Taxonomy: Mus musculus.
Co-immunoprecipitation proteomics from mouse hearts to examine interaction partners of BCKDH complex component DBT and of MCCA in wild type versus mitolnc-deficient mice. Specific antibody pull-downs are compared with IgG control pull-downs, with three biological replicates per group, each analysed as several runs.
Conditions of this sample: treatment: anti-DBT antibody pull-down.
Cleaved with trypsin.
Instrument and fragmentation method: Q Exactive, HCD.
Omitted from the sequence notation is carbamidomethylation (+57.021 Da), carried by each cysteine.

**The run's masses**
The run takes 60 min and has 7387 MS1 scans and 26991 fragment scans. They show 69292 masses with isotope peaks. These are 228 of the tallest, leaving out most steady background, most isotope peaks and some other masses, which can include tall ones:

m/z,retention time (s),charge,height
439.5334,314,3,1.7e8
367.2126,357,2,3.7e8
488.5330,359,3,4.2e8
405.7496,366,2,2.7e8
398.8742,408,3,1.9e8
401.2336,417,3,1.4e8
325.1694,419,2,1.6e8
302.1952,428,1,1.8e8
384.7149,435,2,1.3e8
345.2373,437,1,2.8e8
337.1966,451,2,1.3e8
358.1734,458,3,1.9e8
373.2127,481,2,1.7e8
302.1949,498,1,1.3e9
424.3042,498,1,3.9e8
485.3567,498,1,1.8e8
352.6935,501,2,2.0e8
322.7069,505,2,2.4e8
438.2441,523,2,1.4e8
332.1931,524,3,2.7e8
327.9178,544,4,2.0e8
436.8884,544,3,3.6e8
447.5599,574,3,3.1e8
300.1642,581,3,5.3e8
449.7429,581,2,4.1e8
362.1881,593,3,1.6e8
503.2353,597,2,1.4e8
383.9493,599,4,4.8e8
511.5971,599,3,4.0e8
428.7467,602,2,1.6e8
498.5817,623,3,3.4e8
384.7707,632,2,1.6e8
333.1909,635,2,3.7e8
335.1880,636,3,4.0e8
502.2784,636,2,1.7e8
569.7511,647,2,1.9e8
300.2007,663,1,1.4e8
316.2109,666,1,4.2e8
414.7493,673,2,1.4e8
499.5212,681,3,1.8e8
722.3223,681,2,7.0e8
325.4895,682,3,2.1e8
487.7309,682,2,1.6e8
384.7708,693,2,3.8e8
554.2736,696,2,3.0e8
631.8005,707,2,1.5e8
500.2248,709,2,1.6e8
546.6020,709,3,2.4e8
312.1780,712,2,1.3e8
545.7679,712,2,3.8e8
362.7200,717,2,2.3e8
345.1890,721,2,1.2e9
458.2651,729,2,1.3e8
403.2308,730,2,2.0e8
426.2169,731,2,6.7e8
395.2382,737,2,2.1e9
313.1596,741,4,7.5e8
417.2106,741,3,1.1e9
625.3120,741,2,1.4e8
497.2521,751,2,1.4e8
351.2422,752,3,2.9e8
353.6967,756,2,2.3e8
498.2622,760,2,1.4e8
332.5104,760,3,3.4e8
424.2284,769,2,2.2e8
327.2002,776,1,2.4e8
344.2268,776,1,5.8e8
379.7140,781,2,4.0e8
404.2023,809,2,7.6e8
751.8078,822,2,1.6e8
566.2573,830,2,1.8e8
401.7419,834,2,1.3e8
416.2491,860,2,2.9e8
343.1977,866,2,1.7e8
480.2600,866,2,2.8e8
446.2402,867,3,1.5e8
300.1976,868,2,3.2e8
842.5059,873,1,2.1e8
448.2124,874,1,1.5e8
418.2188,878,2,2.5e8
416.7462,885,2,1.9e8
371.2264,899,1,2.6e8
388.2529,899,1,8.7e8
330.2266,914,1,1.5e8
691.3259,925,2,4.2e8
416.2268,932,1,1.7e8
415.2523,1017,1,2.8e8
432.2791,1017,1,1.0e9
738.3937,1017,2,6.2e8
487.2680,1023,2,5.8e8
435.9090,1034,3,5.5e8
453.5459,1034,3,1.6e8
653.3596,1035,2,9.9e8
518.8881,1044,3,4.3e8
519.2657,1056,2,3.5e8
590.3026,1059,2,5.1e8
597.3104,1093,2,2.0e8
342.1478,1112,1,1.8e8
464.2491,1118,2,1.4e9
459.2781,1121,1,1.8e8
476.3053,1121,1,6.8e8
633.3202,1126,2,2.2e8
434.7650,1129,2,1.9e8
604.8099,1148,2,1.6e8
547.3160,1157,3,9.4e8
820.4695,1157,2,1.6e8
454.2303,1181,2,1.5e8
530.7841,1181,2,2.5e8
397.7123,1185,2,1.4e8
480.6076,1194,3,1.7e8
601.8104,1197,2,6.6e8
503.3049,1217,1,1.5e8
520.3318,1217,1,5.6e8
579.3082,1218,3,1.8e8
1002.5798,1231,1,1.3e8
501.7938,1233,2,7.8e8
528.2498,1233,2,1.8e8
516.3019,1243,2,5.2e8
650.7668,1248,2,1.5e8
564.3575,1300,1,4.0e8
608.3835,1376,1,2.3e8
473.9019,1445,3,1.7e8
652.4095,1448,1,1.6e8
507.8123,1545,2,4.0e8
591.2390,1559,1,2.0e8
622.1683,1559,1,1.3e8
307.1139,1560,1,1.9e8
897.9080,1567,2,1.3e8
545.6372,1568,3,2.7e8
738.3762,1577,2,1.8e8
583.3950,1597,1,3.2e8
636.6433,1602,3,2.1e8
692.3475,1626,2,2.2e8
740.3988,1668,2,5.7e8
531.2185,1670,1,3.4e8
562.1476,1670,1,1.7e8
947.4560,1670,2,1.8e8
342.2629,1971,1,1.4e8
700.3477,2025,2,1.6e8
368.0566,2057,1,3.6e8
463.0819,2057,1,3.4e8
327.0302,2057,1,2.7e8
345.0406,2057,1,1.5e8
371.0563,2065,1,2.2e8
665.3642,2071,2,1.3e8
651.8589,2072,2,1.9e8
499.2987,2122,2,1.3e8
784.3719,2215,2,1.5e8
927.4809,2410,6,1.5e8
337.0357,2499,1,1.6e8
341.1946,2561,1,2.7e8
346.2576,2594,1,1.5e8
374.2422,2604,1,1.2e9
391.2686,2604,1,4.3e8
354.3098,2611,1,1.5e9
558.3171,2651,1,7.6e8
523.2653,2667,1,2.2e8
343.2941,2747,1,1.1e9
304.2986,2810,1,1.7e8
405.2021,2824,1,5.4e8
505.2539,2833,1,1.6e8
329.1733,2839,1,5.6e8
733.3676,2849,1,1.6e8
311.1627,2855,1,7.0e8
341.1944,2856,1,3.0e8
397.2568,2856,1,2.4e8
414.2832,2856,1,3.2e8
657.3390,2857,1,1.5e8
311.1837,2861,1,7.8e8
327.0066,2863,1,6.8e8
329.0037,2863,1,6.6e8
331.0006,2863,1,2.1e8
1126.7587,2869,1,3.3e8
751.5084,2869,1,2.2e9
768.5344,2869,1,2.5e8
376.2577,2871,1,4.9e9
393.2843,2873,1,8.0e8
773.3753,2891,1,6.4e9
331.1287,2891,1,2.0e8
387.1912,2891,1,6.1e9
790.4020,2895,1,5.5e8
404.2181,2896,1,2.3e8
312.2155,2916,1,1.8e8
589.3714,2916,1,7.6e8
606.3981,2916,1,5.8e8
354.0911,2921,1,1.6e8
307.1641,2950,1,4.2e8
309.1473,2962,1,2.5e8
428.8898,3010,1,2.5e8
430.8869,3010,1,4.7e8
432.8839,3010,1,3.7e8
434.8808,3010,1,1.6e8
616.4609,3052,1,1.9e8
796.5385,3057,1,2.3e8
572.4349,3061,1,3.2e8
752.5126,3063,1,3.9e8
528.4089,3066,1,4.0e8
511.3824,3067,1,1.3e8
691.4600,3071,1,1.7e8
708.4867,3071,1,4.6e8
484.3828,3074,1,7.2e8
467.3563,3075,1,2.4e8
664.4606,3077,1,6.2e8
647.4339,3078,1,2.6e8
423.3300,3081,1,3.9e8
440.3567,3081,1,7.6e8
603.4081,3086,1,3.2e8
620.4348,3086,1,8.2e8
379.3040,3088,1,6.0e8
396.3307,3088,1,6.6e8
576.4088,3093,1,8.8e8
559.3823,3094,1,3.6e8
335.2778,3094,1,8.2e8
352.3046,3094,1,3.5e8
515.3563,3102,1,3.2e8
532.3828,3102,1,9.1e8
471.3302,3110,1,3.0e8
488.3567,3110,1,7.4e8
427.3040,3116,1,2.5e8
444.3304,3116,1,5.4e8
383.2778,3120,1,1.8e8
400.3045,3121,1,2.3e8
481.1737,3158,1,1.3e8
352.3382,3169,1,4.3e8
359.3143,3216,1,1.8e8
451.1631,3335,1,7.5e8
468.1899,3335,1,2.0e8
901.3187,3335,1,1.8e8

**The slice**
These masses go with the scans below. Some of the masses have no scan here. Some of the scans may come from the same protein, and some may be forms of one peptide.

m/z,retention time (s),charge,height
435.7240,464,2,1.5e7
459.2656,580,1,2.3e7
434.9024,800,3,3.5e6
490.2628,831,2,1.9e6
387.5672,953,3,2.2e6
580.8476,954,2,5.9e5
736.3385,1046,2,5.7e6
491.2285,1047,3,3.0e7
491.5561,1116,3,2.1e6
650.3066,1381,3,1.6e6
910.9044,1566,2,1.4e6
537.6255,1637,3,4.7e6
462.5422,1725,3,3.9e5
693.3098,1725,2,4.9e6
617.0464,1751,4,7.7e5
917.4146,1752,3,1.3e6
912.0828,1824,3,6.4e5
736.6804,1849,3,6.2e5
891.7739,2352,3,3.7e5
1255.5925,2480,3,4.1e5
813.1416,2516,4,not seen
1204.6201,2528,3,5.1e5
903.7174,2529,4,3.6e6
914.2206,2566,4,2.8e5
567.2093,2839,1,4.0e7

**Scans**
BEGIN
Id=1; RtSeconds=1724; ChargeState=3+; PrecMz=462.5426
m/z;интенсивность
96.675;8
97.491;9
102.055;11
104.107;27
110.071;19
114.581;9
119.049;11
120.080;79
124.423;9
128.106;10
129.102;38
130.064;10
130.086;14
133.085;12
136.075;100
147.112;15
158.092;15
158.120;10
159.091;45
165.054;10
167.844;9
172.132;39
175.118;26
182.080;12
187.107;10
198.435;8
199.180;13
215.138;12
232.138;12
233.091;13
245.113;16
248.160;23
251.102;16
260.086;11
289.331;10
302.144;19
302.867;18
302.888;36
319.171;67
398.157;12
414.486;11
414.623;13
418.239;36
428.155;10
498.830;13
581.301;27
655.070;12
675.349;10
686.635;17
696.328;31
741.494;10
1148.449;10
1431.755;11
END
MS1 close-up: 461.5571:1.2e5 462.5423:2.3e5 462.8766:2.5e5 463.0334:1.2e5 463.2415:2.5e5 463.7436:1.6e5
What it could be:
- SGDWMIDYVSGR: confident
Fragment matches: 136.075 Imm-Y, 319.171 y3, 159.091 Imm-W, 418.239 y4, 696.328 y6, 581.301 y5, 175.118 y1, 302.144 y3-NH3, 158.092 y1-NH3, 232.138 y2, 260.086 b3, 428.155 b4-H2O

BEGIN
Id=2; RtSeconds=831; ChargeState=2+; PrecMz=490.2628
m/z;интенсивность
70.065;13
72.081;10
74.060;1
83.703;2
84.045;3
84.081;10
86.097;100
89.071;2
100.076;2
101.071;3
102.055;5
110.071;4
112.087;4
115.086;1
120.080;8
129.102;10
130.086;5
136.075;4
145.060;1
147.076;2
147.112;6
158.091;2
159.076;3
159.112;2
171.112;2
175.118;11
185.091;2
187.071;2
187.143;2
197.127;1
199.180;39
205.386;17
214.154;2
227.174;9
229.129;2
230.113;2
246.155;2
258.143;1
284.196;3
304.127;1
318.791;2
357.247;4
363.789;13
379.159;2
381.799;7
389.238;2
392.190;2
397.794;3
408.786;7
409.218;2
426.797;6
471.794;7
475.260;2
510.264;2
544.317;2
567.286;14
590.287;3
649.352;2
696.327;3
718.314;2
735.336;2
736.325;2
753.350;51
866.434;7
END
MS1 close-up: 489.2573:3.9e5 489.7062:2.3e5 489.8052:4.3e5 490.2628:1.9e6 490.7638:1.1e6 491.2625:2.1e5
What it could be:
- LLGEGTYAR: confident
Fragment matches: 86.097 Imm-L/I, 753.350 y7, 199.180 a2, 567.286 y5, 175.118 y1, 227.174 b2, 866.434 y8, 102.055 Imm-E, 136.075 Imm-Y, 112.087 Imm-R-NH3, 696.327 y6, 84.045 Imm-E-H2O, 159.076 internal-GT, 284.196 b3, 392.190 y3-NH3, 171.112 internal-LG, 187.071 internal-GE, 735.336 y7-H2O, 246.155 y2, 158.091 y1-NH3, 409.218 y3, 736.325 y7-NH3, 510.264 y4, 229.129 y2-NH3, 74.060 Imm-T

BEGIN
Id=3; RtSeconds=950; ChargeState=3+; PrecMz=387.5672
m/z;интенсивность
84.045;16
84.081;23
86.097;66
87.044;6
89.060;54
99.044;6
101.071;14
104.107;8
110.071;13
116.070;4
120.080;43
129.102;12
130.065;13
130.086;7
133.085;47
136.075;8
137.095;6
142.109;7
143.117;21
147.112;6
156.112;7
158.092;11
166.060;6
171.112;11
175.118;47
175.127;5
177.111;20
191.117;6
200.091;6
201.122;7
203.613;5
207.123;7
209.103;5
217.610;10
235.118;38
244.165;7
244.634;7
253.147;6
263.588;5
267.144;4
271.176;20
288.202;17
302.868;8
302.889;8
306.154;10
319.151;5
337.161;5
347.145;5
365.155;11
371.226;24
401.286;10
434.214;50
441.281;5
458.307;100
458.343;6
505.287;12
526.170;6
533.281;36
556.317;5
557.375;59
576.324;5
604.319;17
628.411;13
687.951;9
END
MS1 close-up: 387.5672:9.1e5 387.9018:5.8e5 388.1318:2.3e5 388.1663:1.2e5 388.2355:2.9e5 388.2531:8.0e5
What it could be:
- PHAQVAVGILR: confident
Fragment matches: 458.307 y4, 86.097 Imm-L/I, 557.375 y5, 434.214 b4, 175.118 y1, 235.118 b2, 533.281 b5, 143.117 internal-VA-CO, 271.176 y2-NH3, 288.202 y2, 604.319 b6, 84.045 Imm-Q-NH3, 101.071 Imm-Q, 628.411 y6, 110.071 Imm-H, 505.287 a5, 158.092 y1-NH3, 171.112 internal-VA, 217.610 b4++, 306.154 b3, 401.286 y3, 207.123 a2, 576.324 a6, 441.281 y4-NH3, 209.103 internal-HA, 337.161 internal-HAQ, 267.144 b5++

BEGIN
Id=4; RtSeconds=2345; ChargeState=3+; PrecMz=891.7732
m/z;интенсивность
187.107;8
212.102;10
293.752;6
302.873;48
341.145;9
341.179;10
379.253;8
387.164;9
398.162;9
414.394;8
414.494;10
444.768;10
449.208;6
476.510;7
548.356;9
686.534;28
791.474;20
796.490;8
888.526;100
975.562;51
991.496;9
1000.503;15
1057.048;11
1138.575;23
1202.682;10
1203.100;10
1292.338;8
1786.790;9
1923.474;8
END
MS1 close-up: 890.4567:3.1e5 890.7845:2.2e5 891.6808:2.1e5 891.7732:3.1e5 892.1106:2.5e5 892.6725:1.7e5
What it could be:
- GPNEYIQEIEFENLSPGSVIIFR, carrying a sodium ion in place of a proton (+21.982 Da) at an undetermined site: tentative
Fragment matches: 888.526 y8, 975.562 y9, 1138.575 y19++, 791.474 y7, 1000.503 y17++, 1057.048 y18++, 1202.682 y11, 341.179 internal-PGSV, 212.102 internal-PN, 444.768 y8++, 1203.100 y20++, 548.356 y4, 398.162 b4, 341.145 internal-PNE, 991.496 y17-H2O++, 187.107 internal-SV

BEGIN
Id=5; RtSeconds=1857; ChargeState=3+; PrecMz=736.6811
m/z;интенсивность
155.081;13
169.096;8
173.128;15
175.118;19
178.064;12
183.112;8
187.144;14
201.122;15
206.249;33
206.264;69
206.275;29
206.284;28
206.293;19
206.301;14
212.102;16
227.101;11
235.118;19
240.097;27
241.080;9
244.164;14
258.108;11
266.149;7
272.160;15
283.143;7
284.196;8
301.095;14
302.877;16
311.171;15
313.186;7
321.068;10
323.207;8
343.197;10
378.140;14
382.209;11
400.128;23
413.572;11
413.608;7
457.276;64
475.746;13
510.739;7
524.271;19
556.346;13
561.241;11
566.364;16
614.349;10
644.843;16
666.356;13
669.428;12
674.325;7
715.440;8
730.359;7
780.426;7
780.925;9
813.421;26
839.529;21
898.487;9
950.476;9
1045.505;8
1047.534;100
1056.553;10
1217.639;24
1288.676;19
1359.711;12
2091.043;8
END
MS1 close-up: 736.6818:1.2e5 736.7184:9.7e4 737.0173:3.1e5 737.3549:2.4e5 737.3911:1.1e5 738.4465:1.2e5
What it could be:
- EQCCASLAAGLPHFSSGLFR: confident
Fragment matches: 1047.534 y9, 240.097 b2-H2O, 813.421 y7, 1217.639 y11, 400.128 b3-H2O, 1288.676 y12, 524.271 y9++, 175.118 y1, 644.843 y12++, 272.160 internal-ASL, 666.356 y6, 475.746 y8++, 1359.711 y13, 258.108 b2, 343.197 internal-ASLA, 950.476 y8, 241.080 b2-NH3, 313.186 internal-LAAG

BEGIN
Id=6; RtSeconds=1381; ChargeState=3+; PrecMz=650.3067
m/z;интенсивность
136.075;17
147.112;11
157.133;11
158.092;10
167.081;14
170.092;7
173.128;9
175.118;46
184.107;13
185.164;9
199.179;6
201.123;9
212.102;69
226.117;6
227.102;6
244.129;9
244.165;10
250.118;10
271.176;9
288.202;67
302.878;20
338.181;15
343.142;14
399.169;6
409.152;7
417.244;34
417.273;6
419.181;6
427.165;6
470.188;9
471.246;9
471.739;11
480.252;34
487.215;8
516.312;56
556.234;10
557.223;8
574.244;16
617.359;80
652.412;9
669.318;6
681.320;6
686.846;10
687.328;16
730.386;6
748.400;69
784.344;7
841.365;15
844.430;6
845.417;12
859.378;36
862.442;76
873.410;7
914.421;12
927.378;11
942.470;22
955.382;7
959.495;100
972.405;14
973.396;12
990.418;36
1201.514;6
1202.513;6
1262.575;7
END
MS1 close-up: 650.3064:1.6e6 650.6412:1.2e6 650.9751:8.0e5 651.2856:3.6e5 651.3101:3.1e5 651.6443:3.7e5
What it could be:
- KDENSIN(deam)GMPNMTVELR: fairly confident
Fragment matches: 959.495 y8, 617.359 y5, 862.442 y7, 212.102 internal-PN, 748.400 y6, 288.202 y2, 516.312 y4, 175.118 y1, 859.378 b8, 990.418 b9, 480.252 y8++, 417.244 y3, 942.470 y8-NH3, 574.244 b5, 687.328 b6, 841.365 b8-H2O, 343.142 internal-MPN, 972.405 b9-H2O, 184.107 internal-PN-CO, 973.396 b9-NH3, 845.417 y7-NH3, 471.739 y8-NH3++, 158.092 y1-NH3, 556.234 b5-H2O, 244.129 b2, 470.188 b4-NH3, 271.176 y2-NH3, 471.246 y8-H2O++, 201.123 internal-SI, 173.128 internal-SI-CO, 487.215 b4, 557.223 b5-NH3, 784.344 b7-H2O, 1262.575 y11, 226.117 b2-H2O, 730.386 y6-H2O, 669.318 b6-H2O, 844.430 y7-H2O, 1202.513 b11 13C, 227.102 b2-NH3, 1201.514 b11

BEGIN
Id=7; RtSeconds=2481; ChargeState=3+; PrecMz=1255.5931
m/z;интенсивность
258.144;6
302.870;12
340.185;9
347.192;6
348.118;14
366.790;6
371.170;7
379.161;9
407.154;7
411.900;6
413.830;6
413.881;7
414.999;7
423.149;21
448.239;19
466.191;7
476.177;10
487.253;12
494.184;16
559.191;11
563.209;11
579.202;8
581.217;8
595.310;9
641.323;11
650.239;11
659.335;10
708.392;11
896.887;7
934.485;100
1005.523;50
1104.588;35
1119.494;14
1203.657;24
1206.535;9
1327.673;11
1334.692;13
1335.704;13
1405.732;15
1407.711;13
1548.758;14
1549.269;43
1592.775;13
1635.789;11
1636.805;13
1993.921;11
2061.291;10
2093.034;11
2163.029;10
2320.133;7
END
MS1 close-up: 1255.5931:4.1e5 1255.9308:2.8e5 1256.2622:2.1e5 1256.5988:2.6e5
What it could be:
- DSYGASSPWCDYQLRPN(deam)FTIAMVVAPELFTAEK: tentative
- DSYGASSPWCDYQ(deam)LRPNFTIAMVVAPELFTAEK: doubtful
- DSYGASSPWCDYQLRPNFTIAMVVAPELFTAEK as its M+1 isotope: doubtful
Fragment matches under the best match: 934.485 y8, 1005.523 y9, 1549.269 y26++, 1104.588 y10, 1203.657 y11, 423.149 b4, 448.239 y4, 494.184 b5, 1405.732 y13, 348.118 b3-H2O, 1592.775 y27++, 1335.704 y12 13C, 1407.711 y24++, 1334.692 y12, 487.253 internal-PELF, 563.209 b6-H2O, 708.392 y6, 1327.673 y23++, 559.191 internal-PWCD, 650.239 b7-H2O, 659.335 y12-NH3++, 476.177 b5-H2O, 379.161 internal-SYGA, 340.185 internal-PEL, 595.310 y5, 581.217 b6, 407.154 internal-DYQ, 371.170 internal-SPW, 466.191 a5, 347.192 y3, 258.144 y2-H2O

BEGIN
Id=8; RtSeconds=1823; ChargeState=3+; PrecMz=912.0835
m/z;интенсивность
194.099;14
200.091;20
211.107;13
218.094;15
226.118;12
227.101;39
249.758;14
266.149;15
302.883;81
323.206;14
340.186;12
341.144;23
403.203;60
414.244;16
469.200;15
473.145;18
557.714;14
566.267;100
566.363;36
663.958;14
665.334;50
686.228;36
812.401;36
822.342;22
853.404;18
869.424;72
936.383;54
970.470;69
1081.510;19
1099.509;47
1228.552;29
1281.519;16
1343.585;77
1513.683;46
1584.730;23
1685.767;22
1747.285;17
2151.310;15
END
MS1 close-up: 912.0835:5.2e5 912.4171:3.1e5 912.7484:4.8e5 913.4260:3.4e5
What it could be:
- NMKDEGFNITAGIDEETGFVYGGNR: confident
Fragment matches: 566.267 y5, 1343.585 y12, 869.424 y8, 970.470 y9, 403.203 y4, 936.383 b8, 665.334 y6, 1099.509 y10, 1513.683 y14, 812.401 y7, 1228.552 y11, 1584.730 y15, 822.342 b7, 1685.767 y16, 1081.510 y10-H2O, 218.094 a2

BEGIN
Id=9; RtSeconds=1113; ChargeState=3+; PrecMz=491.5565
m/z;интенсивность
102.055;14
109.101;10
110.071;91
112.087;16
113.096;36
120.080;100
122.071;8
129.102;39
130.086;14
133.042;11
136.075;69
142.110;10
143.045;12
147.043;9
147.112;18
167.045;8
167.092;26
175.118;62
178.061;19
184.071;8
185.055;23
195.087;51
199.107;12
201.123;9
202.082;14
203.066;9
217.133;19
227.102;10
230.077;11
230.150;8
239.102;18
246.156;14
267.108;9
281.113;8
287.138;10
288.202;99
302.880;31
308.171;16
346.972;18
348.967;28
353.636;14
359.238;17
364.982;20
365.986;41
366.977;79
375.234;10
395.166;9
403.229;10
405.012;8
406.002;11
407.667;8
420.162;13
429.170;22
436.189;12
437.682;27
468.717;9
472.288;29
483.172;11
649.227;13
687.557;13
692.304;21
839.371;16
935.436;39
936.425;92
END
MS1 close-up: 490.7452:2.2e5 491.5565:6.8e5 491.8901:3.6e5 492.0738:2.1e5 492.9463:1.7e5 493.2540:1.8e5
What it could be:
- NDLGHPFCEN(deam)LR: confident
Fragment matches: 120.080 Imm-F, 288.202 y2, 936.425 y7, 110.071 Imm-H, 175.118 y1, 692.304 y5, 308.171 internal-LGH, 112.087 Imm-R-NH3, 839.371 y6, 202.082 a2, 102.055 Imm-E, 649.227 internal-PFCEN(deam), 133.042 Imm-C(cam), 230.077 b2, 403.229 y3, 468.717 y7++

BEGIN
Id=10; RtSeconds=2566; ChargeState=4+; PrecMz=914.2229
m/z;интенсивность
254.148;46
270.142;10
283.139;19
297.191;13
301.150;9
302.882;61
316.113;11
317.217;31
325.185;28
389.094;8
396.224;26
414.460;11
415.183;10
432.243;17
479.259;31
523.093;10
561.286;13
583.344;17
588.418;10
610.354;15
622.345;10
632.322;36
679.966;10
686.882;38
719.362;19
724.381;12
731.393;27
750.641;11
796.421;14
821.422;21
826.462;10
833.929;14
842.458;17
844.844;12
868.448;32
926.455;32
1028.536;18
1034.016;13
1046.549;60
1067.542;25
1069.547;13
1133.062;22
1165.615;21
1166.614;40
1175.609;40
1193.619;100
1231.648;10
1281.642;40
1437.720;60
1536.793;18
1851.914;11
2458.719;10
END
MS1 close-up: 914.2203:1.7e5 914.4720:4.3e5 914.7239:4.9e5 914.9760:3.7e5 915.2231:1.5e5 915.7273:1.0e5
What it could be:
- (ac)-KLDALTTGFGFPVGAATLADEVGVDVAQHVAEDLGK: tentative
Fragment matches: 1193.619 b11, 1046.549 b10, 1437.720 y14, 254.148 internal-PVG, 1175.609 b11-H2O, 1281.642 y12, 1166.614 y11, 632.322 y6, 926.455 y18++, 868.448 y8, 317.217 y3, 325.185 internal-PVGA, 731.393 y7, 396.224 internal-PVGAA, 1067.542 y10, 1133.062 y23++, 1165.615 a11, 719.362 y14++, 1028.536 b10-H2O, 1536.793 y15, 583.344 b5, 432.243 y4, 842.458 b8, 561.286 y5, 1851.914 y18, 316.113 internal-ADE, 415.183 internal-ADEV, 301.150 internal-GAAT

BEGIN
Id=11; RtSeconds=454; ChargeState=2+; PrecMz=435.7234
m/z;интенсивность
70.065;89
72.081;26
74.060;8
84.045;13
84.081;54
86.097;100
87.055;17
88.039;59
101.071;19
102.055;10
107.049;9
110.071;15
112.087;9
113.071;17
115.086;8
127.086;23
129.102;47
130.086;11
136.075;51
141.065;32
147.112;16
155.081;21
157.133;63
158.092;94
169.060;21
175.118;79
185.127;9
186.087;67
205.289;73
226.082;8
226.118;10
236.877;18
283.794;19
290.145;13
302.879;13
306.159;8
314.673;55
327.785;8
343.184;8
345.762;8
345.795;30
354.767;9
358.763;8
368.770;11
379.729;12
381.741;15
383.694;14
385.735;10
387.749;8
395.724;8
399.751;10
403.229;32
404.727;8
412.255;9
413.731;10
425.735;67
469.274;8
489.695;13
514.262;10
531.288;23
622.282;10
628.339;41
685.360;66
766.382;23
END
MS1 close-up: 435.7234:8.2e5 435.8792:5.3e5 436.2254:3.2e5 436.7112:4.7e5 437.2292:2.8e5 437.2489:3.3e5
What it could be:
- NAGPQIDR: confident
Fragment matches: 86.097 Imm-L/I, 158.092 a2, 70.065 Imm-P, 175.118 y1, 186.087 b2, 685.360 y6, 88.039 Imm-D, 314.673 y5++, 628.339 y5, 403.229 y3, 531.288 y4, 127.086 internal-GP-CO, 155.081 internal-GP, 169.060 b2-NH3, 101.071 Imm-Q, 87.055 a1, 84.045 Imm-Q-NH3, 290.145 y2, 226.118 internal-PQ, 514.262 y4-NH3, 112.087 Imm-R-NH3, 343.184 y6++, 306.159 y5-NH3++, 226.082 b3-NH3

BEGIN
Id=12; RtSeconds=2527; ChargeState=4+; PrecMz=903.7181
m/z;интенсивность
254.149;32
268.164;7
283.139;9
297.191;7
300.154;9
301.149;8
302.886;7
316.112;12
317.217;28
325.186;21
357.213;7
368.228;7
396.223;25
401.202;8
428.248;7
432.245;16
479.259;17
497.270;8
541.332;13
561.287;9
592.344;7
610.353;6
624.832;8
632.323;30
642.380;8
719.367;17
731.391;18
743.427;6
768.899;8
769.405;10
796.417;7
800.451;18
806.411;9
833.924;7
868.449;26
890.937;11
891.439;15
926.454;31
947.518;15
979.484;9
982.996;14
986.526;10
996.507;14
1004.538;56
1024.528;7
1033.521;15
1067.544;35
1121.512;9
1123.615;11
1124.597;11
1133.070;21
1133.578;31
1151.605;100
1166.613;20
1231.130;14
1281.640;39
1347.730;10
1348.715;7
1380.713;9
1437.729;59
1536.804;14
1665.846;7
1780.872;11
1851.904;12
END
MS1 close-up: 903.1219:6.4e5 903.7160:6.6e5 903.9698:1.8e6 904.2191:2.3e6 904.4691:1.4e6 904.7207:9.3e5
What it could be:
- KLDALTTGFGFPVGAATLADEVGVDVAQHVAEDLGK: confident
Fragment matches: 1151.605 b11, 1437.729 y14, 1004.538 b10, 1281.640 y12, 1067.544 y10, 254.149 internal-PVG, 1133.578 y23++ 13C, 926.454 y18++, 632.323 y6, 317.217 y3, 868.449 y8, 396.223 internal-PVGAA, 325.186 internal-PVGA, 1133.070 y23++, 1166.613 y11, 800.451 b8, 731.391 y7, 719.367 y14++, 432.245 y4, 891.439 y17++ 13C, 1033.521 y20++, 947.518 b9, 1231.130 y25++, 996.507 y9, 1536.804 y15, 982.996 y19++, 541.332 b5, 316.112 internal-ADE, 1851.904 y18, 1123.615 a11, 890.937 y17++, 1780.872 y17, 986.526 b10-H2O, 1347.730 b13, 769.405 y15++ 13C, 300.154 internal-LDA, 561.287 y5, 1380.713 y13, 979.484 y9-NH3, 642.380 b6, 497.270 internal-PVGAAT, 768.899 y15++, 301.149 internal-GAAT, 624.832 b12++, 401.202 internal-DALT, 1665.846 y16, 357.213 b3, 428.248 b4, 743.427 b7

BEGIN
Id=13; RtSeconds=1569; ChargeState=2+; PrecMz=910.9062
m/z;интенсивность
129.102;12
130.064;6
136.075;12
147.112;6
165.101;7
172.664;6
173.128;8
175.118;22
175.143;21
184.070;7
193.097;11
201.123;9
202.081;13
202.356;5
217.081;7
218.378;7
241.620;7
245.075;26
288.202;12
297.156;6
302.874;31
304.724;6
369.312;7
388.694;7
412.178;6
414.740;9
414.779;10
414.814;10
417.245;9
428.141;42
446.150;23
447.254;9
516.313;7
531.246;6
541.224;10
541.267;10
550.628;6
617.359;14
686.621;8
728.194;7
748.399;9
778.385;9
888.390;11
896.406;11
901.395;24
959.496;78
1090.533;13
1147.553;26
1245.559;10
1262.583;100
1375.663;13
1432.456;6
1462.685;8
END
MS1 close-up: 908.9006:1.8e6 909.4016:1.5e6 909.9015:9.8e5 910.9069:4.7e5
Relative to scan 6, this peptide measures about 128.10 Da lighter. Shared peaks include that scan's y1, y2, y3, y4, y5, y6, y8 and y11. Moved by the same mass: that scan's b5 to 446.150 (b4 here).
What it could be:
- DENSIN(deam)GMPNMTVELR: confident
Fragment matches: 1262.583 y11, 959.496 y8, 428.141 b4-H2O, 245.075 b2, 1147.553 y10, 446.150 b4, 175.118 y1, 617.359 y5, 1090.533 y9, 1375.663 y12, 202.081 internal-NS, 288.202 y2, 541.224 b5-H2O, 1245.559 y11-NH3, 417.245 y3, 748.399 y6, 201.123 internal-SI, 1462.685 y13, 173.128 internal-SI-CO, 184.070 internal-NS-H2O, 516.313 y4, 217.081 a2

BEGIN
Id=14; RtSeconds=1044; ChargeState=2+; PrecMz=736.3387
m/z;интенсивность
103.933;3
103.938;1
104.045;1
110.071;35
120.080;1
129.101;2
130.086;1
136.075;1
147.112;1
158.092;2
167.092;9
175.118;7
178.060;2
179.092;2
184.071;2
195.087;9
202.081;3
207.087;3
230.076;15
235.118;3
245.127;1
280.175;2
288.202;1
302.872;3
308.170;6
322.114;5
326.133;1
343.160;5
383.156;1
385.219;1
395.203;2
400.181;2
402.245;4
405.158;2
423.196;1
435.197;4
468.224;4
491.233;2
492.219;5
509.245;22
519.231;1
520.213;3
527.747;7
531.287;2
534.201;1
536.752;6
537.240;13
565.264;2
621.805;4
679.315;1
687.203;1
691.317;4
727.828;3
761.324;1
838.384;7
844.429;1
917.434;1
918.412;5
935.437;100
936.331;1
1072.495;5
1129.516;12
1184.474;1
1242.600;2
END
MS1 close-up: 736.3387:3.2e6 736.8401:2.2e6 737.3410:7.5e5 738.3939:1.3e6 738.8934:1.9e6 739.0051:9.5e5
Against scan 9, the neutral mass is about 0.98 Da lighter. Shared peaks include scan 9's b2, y1 and y2. Shifted by that mass, divided by the ion's charge: scan 9's y3 to 402.245, y5 to 691.317, y6 to 838.384, y7 to 935.437, y7++ to 468.224.
What it could be:
- NDLGHPFCENLR: confident
Fragment matches: 935.437 y7, 110.071 Imm-H, 509.245 a5, 230.076 b2, 537.240 b5, 1129.516 y9, 167.092 internal-GH-CO, 195.087 internal-GH, 175.118 y1, 527.747 y8-H2O++, 838.384 y6, 536.752 y8++, 308.170 internal-LGH, 343.160 b3, 1072.495 y8, 918.412 y7-NH3, 691.317 y5, 621.805 y10++, 468.224 y7++, 402.245 y3, 520.213 b5-NH3, 235.118 internal-HP, 727.828 precursor-NH3++, 202.081 a2, 400.181 b4, 531.287 y4, 158.092 y1-NH3, 565.264 y9++, 405.158 internal-PFC, 1242.600 y10, 385.219 y3-NH3, 120.080 Imm-F, 245.127 internal-PF, 1184.474 b10, 288.202 y2, 423.196 internal-DLGH, 679.315 y11++, 519.231 b5-H2O, 534.201 internal-PFCE, 917.434 y7-H2O, 383.156 b4-NH3, 761.324 internal-PFCENL, 326.133 b3-NH3

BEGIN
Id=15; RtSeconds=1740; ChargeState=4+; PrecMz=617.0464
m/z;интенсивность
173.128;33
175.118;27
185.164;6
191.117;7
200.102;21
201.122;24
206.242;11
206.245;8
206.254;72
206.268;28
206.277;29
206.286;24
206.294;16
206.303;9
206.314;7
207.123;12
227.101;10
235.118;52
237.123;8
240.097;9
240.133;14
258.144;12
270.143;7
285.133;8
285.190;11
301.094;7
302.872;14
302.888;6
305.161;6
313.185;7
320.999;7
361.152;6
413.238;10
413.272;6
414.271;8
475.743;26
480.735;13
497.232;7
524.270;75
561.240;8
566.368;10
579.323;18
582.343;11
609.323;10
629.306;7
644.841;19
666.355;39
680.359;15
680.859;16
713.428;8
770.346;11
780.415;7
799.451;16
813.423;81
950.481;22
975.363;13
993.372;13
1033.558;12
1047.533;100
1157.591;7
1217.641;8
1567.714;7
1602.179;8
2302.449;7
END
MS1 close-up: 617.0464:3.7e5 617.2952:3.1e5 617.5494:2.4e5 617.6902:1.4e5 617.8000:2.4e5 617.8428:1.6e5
Compared with scan 5, the neutral mass is about 257.14 Da heavier. The peaks in common include that scan's y6, y7, y8, y8++, y9, y9++, y11 and y12++.
What it could be:
- EKEQCCASLAAGLPHFSSGLFR: confident
Fragment matches: 1047.533 y9, 813.423 y7, 524.270 y9++, 235.118 internal-PH, 666.355 y6, 173.128 internal-SL-CO, 175.118 y1, 475.743 y8++, 201.122 internal-SL, 950.481 y8, 200.102 internal-AAG, 644.841 y12++, 579.323 y5, 680.859 y13++ 13C, 680.359 y13++, 240.133 b2-H2O, 993.372 b8, 975.363 b8-H2O, 258.144 b2, 207.123 internal-PH-CO, 609.323 y11++, 285.133 internal-HF, 1217.641 y11, 497.232 b4-H2O, 780.415 y15++, 313.185 internal-LAAG, 305.161 y2-NH3

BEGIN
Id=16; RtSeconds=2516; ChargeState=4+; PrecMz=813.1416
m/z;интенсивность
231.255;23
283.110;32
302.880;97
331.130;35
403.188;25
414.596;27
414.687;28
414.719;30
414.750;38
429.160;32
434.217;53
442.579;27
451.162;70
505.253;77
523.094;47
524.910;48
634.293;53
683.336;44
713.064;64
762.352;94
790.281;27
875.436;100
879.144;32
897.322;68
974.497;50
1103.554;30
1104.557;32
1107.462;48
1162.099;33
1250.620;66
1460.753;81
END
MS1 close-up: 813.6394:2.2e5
What it could be:
- M(ox)YPTDDSAPLPAGTLDQPLFEVIQEAMQR: fairly confident
Fragment matches: 875.436 y7, 762.352 y6, 1460.753 y12, 505.253 y4, 897.322 b8, 1250.620 y10, 434.217 y3, 634.293 y5, 974.497 y8, 1107.462 b10, 1104.557 y9 13C, 429.160 internal-PTDD, 283.110 a2, 1103.554 y9

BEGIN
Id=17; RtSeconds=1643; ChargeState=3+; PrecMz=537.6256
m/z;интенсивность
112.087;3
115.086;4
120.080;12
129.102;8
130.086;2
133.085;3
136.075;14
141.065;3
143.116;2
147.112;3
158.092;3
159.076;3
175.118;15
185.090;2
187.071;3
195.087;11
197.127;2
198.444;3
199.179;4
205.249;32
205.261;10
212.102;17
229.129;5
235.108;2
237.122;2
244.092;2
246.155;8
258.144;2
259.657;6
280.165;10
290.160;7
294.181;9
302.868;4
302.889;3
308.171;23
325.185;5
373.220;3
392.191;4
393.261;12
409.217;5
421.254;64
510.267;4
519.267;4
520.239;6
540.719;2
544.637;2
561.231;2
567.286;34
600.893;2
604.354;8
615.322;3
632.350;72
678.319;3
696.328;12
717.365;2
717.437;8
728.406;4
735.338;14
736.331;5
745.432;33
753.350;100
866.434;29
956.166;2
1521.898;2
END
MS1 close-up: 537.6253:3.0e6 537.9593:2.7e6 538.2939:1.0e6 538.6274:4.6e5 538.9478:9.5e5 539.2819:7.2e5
Relative to scan 2, the neutral mass is about 631.34 Da heavier. The peaks in common include scan 2's y1, y2, y3, y4, y5, y6, y7 and y8.
What it could be:
- HGLIPNLLGEGTYAR: confident
Fragment matches: 753.350 y7, 632.350 b6, 421.254 b4, 567.286 y5, 745.432 b7, 866.434 y8, 308.171 b3, 212.102 internal-PN, 175.118 y1, 735.338 y7-H2O, 136.075 Imm-Y, 696.328 y6, 393.261 a4, 195.087 b2, 717.437 a7, 246.155 y2, 604.354 a6, 290.160 b3-H2O, 259.657 b5++, 325.185 internal-IPN, 409.217 y3, 229.129 y2-NH3, 728.406 b7-NH3, 392.191 y3-NH3, 510.267 y4, 141.065 internal-GT-H2O, 159.076 internal-GT, 373.220 b7++, 158.092 y1-NH3, 187.071 internal-GE, 678.319 y6-H2O, 112.087 Imm-R-NH3, 615.322 b6-NH3, 235.108 internal-YA, 244.092 internal-GEG

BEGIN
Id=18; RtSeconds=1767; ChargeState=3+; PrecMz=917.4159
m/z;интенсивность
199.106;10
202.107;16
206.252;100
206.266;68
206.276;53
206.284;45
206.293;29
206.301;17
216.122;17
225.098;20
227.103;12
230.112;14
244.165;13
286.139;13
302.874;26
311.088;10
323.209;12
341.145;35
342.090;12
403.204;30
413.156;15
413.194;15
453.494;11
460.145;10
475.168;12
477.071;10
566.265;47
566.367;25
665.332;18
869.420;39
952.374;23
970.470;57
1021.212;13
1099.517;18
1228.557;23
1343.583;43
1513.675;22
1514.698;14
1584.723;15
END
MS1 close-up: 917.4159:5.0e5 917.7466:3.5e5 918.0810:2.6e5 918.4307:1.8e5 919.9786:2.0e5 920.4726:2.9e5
Relative to scan 8, this peptide measures about 16.00 Da heavier. The peaks in common include that scan's y6, y8, y9, y10, y11, y12, y14 and y15. Shifted by that mass: that scan's b8 to 952.374.
What it could be:
- NM(ox)KDEGFNITAGIDEETGFVYGGNR: fairly confident
Fragment matches: 970.470 y9, 566.265 y5, 1343.583 y12, 869.420 y8, 403.204 y4, 1228.557 y11, 952.374 b8, 1513.675 y14, 1099.517 y10, 665.332 y6, 202.107 y4++, 1584.723 y15, 230.112 internal-TAG, 286.139 internal-GID, 475.168 internal-DEET

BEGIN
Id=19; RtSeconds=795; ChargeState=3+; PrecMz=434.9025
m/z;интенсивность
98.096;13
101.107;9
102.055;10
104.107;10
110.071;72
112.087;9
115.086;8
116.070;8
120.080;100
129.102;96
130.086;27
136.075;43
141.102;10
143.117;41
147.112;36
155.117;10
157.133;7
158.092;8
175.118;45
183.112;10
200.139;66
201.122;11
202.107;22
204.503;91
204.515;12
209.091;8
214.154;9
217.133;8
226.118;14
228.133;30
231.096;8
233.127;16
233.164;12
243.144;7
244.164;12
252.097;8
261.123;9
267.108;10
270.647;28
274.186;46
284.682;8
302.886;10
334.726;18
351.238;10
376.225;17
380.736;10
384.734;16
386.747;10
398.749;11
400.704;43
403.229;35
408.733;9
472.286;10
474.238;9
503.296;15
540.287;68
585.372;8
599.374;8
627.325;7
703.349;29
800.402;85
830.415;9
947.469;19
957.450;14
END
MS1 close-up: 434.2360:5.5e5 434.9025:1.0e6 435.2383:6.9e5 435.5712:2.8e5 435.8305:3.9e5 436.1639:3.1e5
What it could be:
- KNIFPYHEVR: confident
Fragment matches: 120.080 Imm-F, 800.402 y6, 110.071 Imm-H, 540.287 y4, 200.139 internal-NI-CO, 274.186 y2, 175.118 y1, 400.704 y6++, 136.075 Imm-Y, 403.229 y3, 228.133 internal-NI, 703.349 y5, 270.647 y4++, 947.469 y7, 233.127 internal-PY-CO, 503.296 b4, 226.118 b2-NH3, 267.108 internal-HE, 102.055 Imm-E, 112.087 Imm-R-NH3, 474.238 y7++, 261.123 internal-PY, 101.107 a1, 158.092 y1-NH3, 243.144 b2

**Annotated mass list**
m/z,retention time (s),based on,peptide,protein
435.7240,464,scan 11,NAGPQIDR,Agl
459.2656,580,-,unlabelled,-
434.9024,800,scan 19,KNIFPYHEVR,Agl
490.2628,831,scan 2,LLGEGTYAR,Agl
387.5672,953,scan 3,PHAQVAVGILR,Agl
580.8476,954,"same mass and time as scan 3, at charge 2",PHAQVAVGILR,Agl
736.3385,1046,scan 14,NDLGHPFCENLR,Agl
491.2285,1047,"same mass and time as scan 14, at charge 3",NDLGHPFCENLR,Agl
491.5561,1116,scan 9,NDLGHPFCEN(deam)LR,Agl
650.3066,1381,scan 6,KDENSIN(deam)GMPNMTVELR,Agl
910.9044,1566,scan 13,DENSIN(deam)GMPNMTVELR,Agl
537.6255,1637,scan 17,HGLIPNLLGEGTYAR,Agl
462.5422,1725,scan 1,SGDWMIDYVSGR,Agl
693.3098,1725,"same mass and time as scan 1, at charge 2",SGDWMIDYVSGR,Agl
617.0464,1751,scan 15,EKEQCCASLAAGLPHFSSGLFR,Agl
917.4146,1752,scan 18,NM(ox)KDEGFNITAGIDEETGFVYGGNR,Agl
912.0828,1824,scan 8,NMKDEGFNITAGIDEETGFVYGGNR,Agl
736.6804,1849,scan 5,EQCCASLAAGLPHFSSGLFR,Agl
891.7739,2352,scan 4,"GPNEYIQEIEFENLSPGSVIIFR plus a sodium ion in place of a proton (+21.982 Da), site not determined (only a guess)","Agl, if the peptide is right"
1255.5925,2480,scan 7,DSYGASSPWCDYQLRPN(deam)FTIAMVVAPELFTAEK (modification uncertain),Agl
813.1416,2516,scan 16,M(ox)YPTDDSAPLPAGTLDQPLFEVIQEAMQR,Agl
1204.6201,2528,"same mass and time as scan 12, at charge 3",KLDALTTGFGFPVGAATLADEVGVDVAQHVAEDLGK,Hadha
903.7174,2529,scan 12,KLDALTTGFGFPVGAATLADEVGVDVAQHVAEDLGK,Hadha
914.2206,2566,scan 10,(ac)-KLDALTTGFGFPVGAATLADEVGVDVAQHVAEDLGK (only a guess),"Hadha, if the peptide is right"
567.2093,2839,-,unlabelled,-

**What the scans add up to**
- Scans 1, 2, 3, 5, 6, 7, 8, 9, 11, 13, 14, 15, 16, 17, 18 and 19: 14 peptides of Glycogen debranching enzyme (Agl, F8VPN4). These scans cover residues 791-807, 854-864, 950-973, 1076-1097, 1133-1147, 1182-1210, 1221-1253, 1303-1312 and 1364-1396 of its 1532 residues. Scan 4 may belong here too.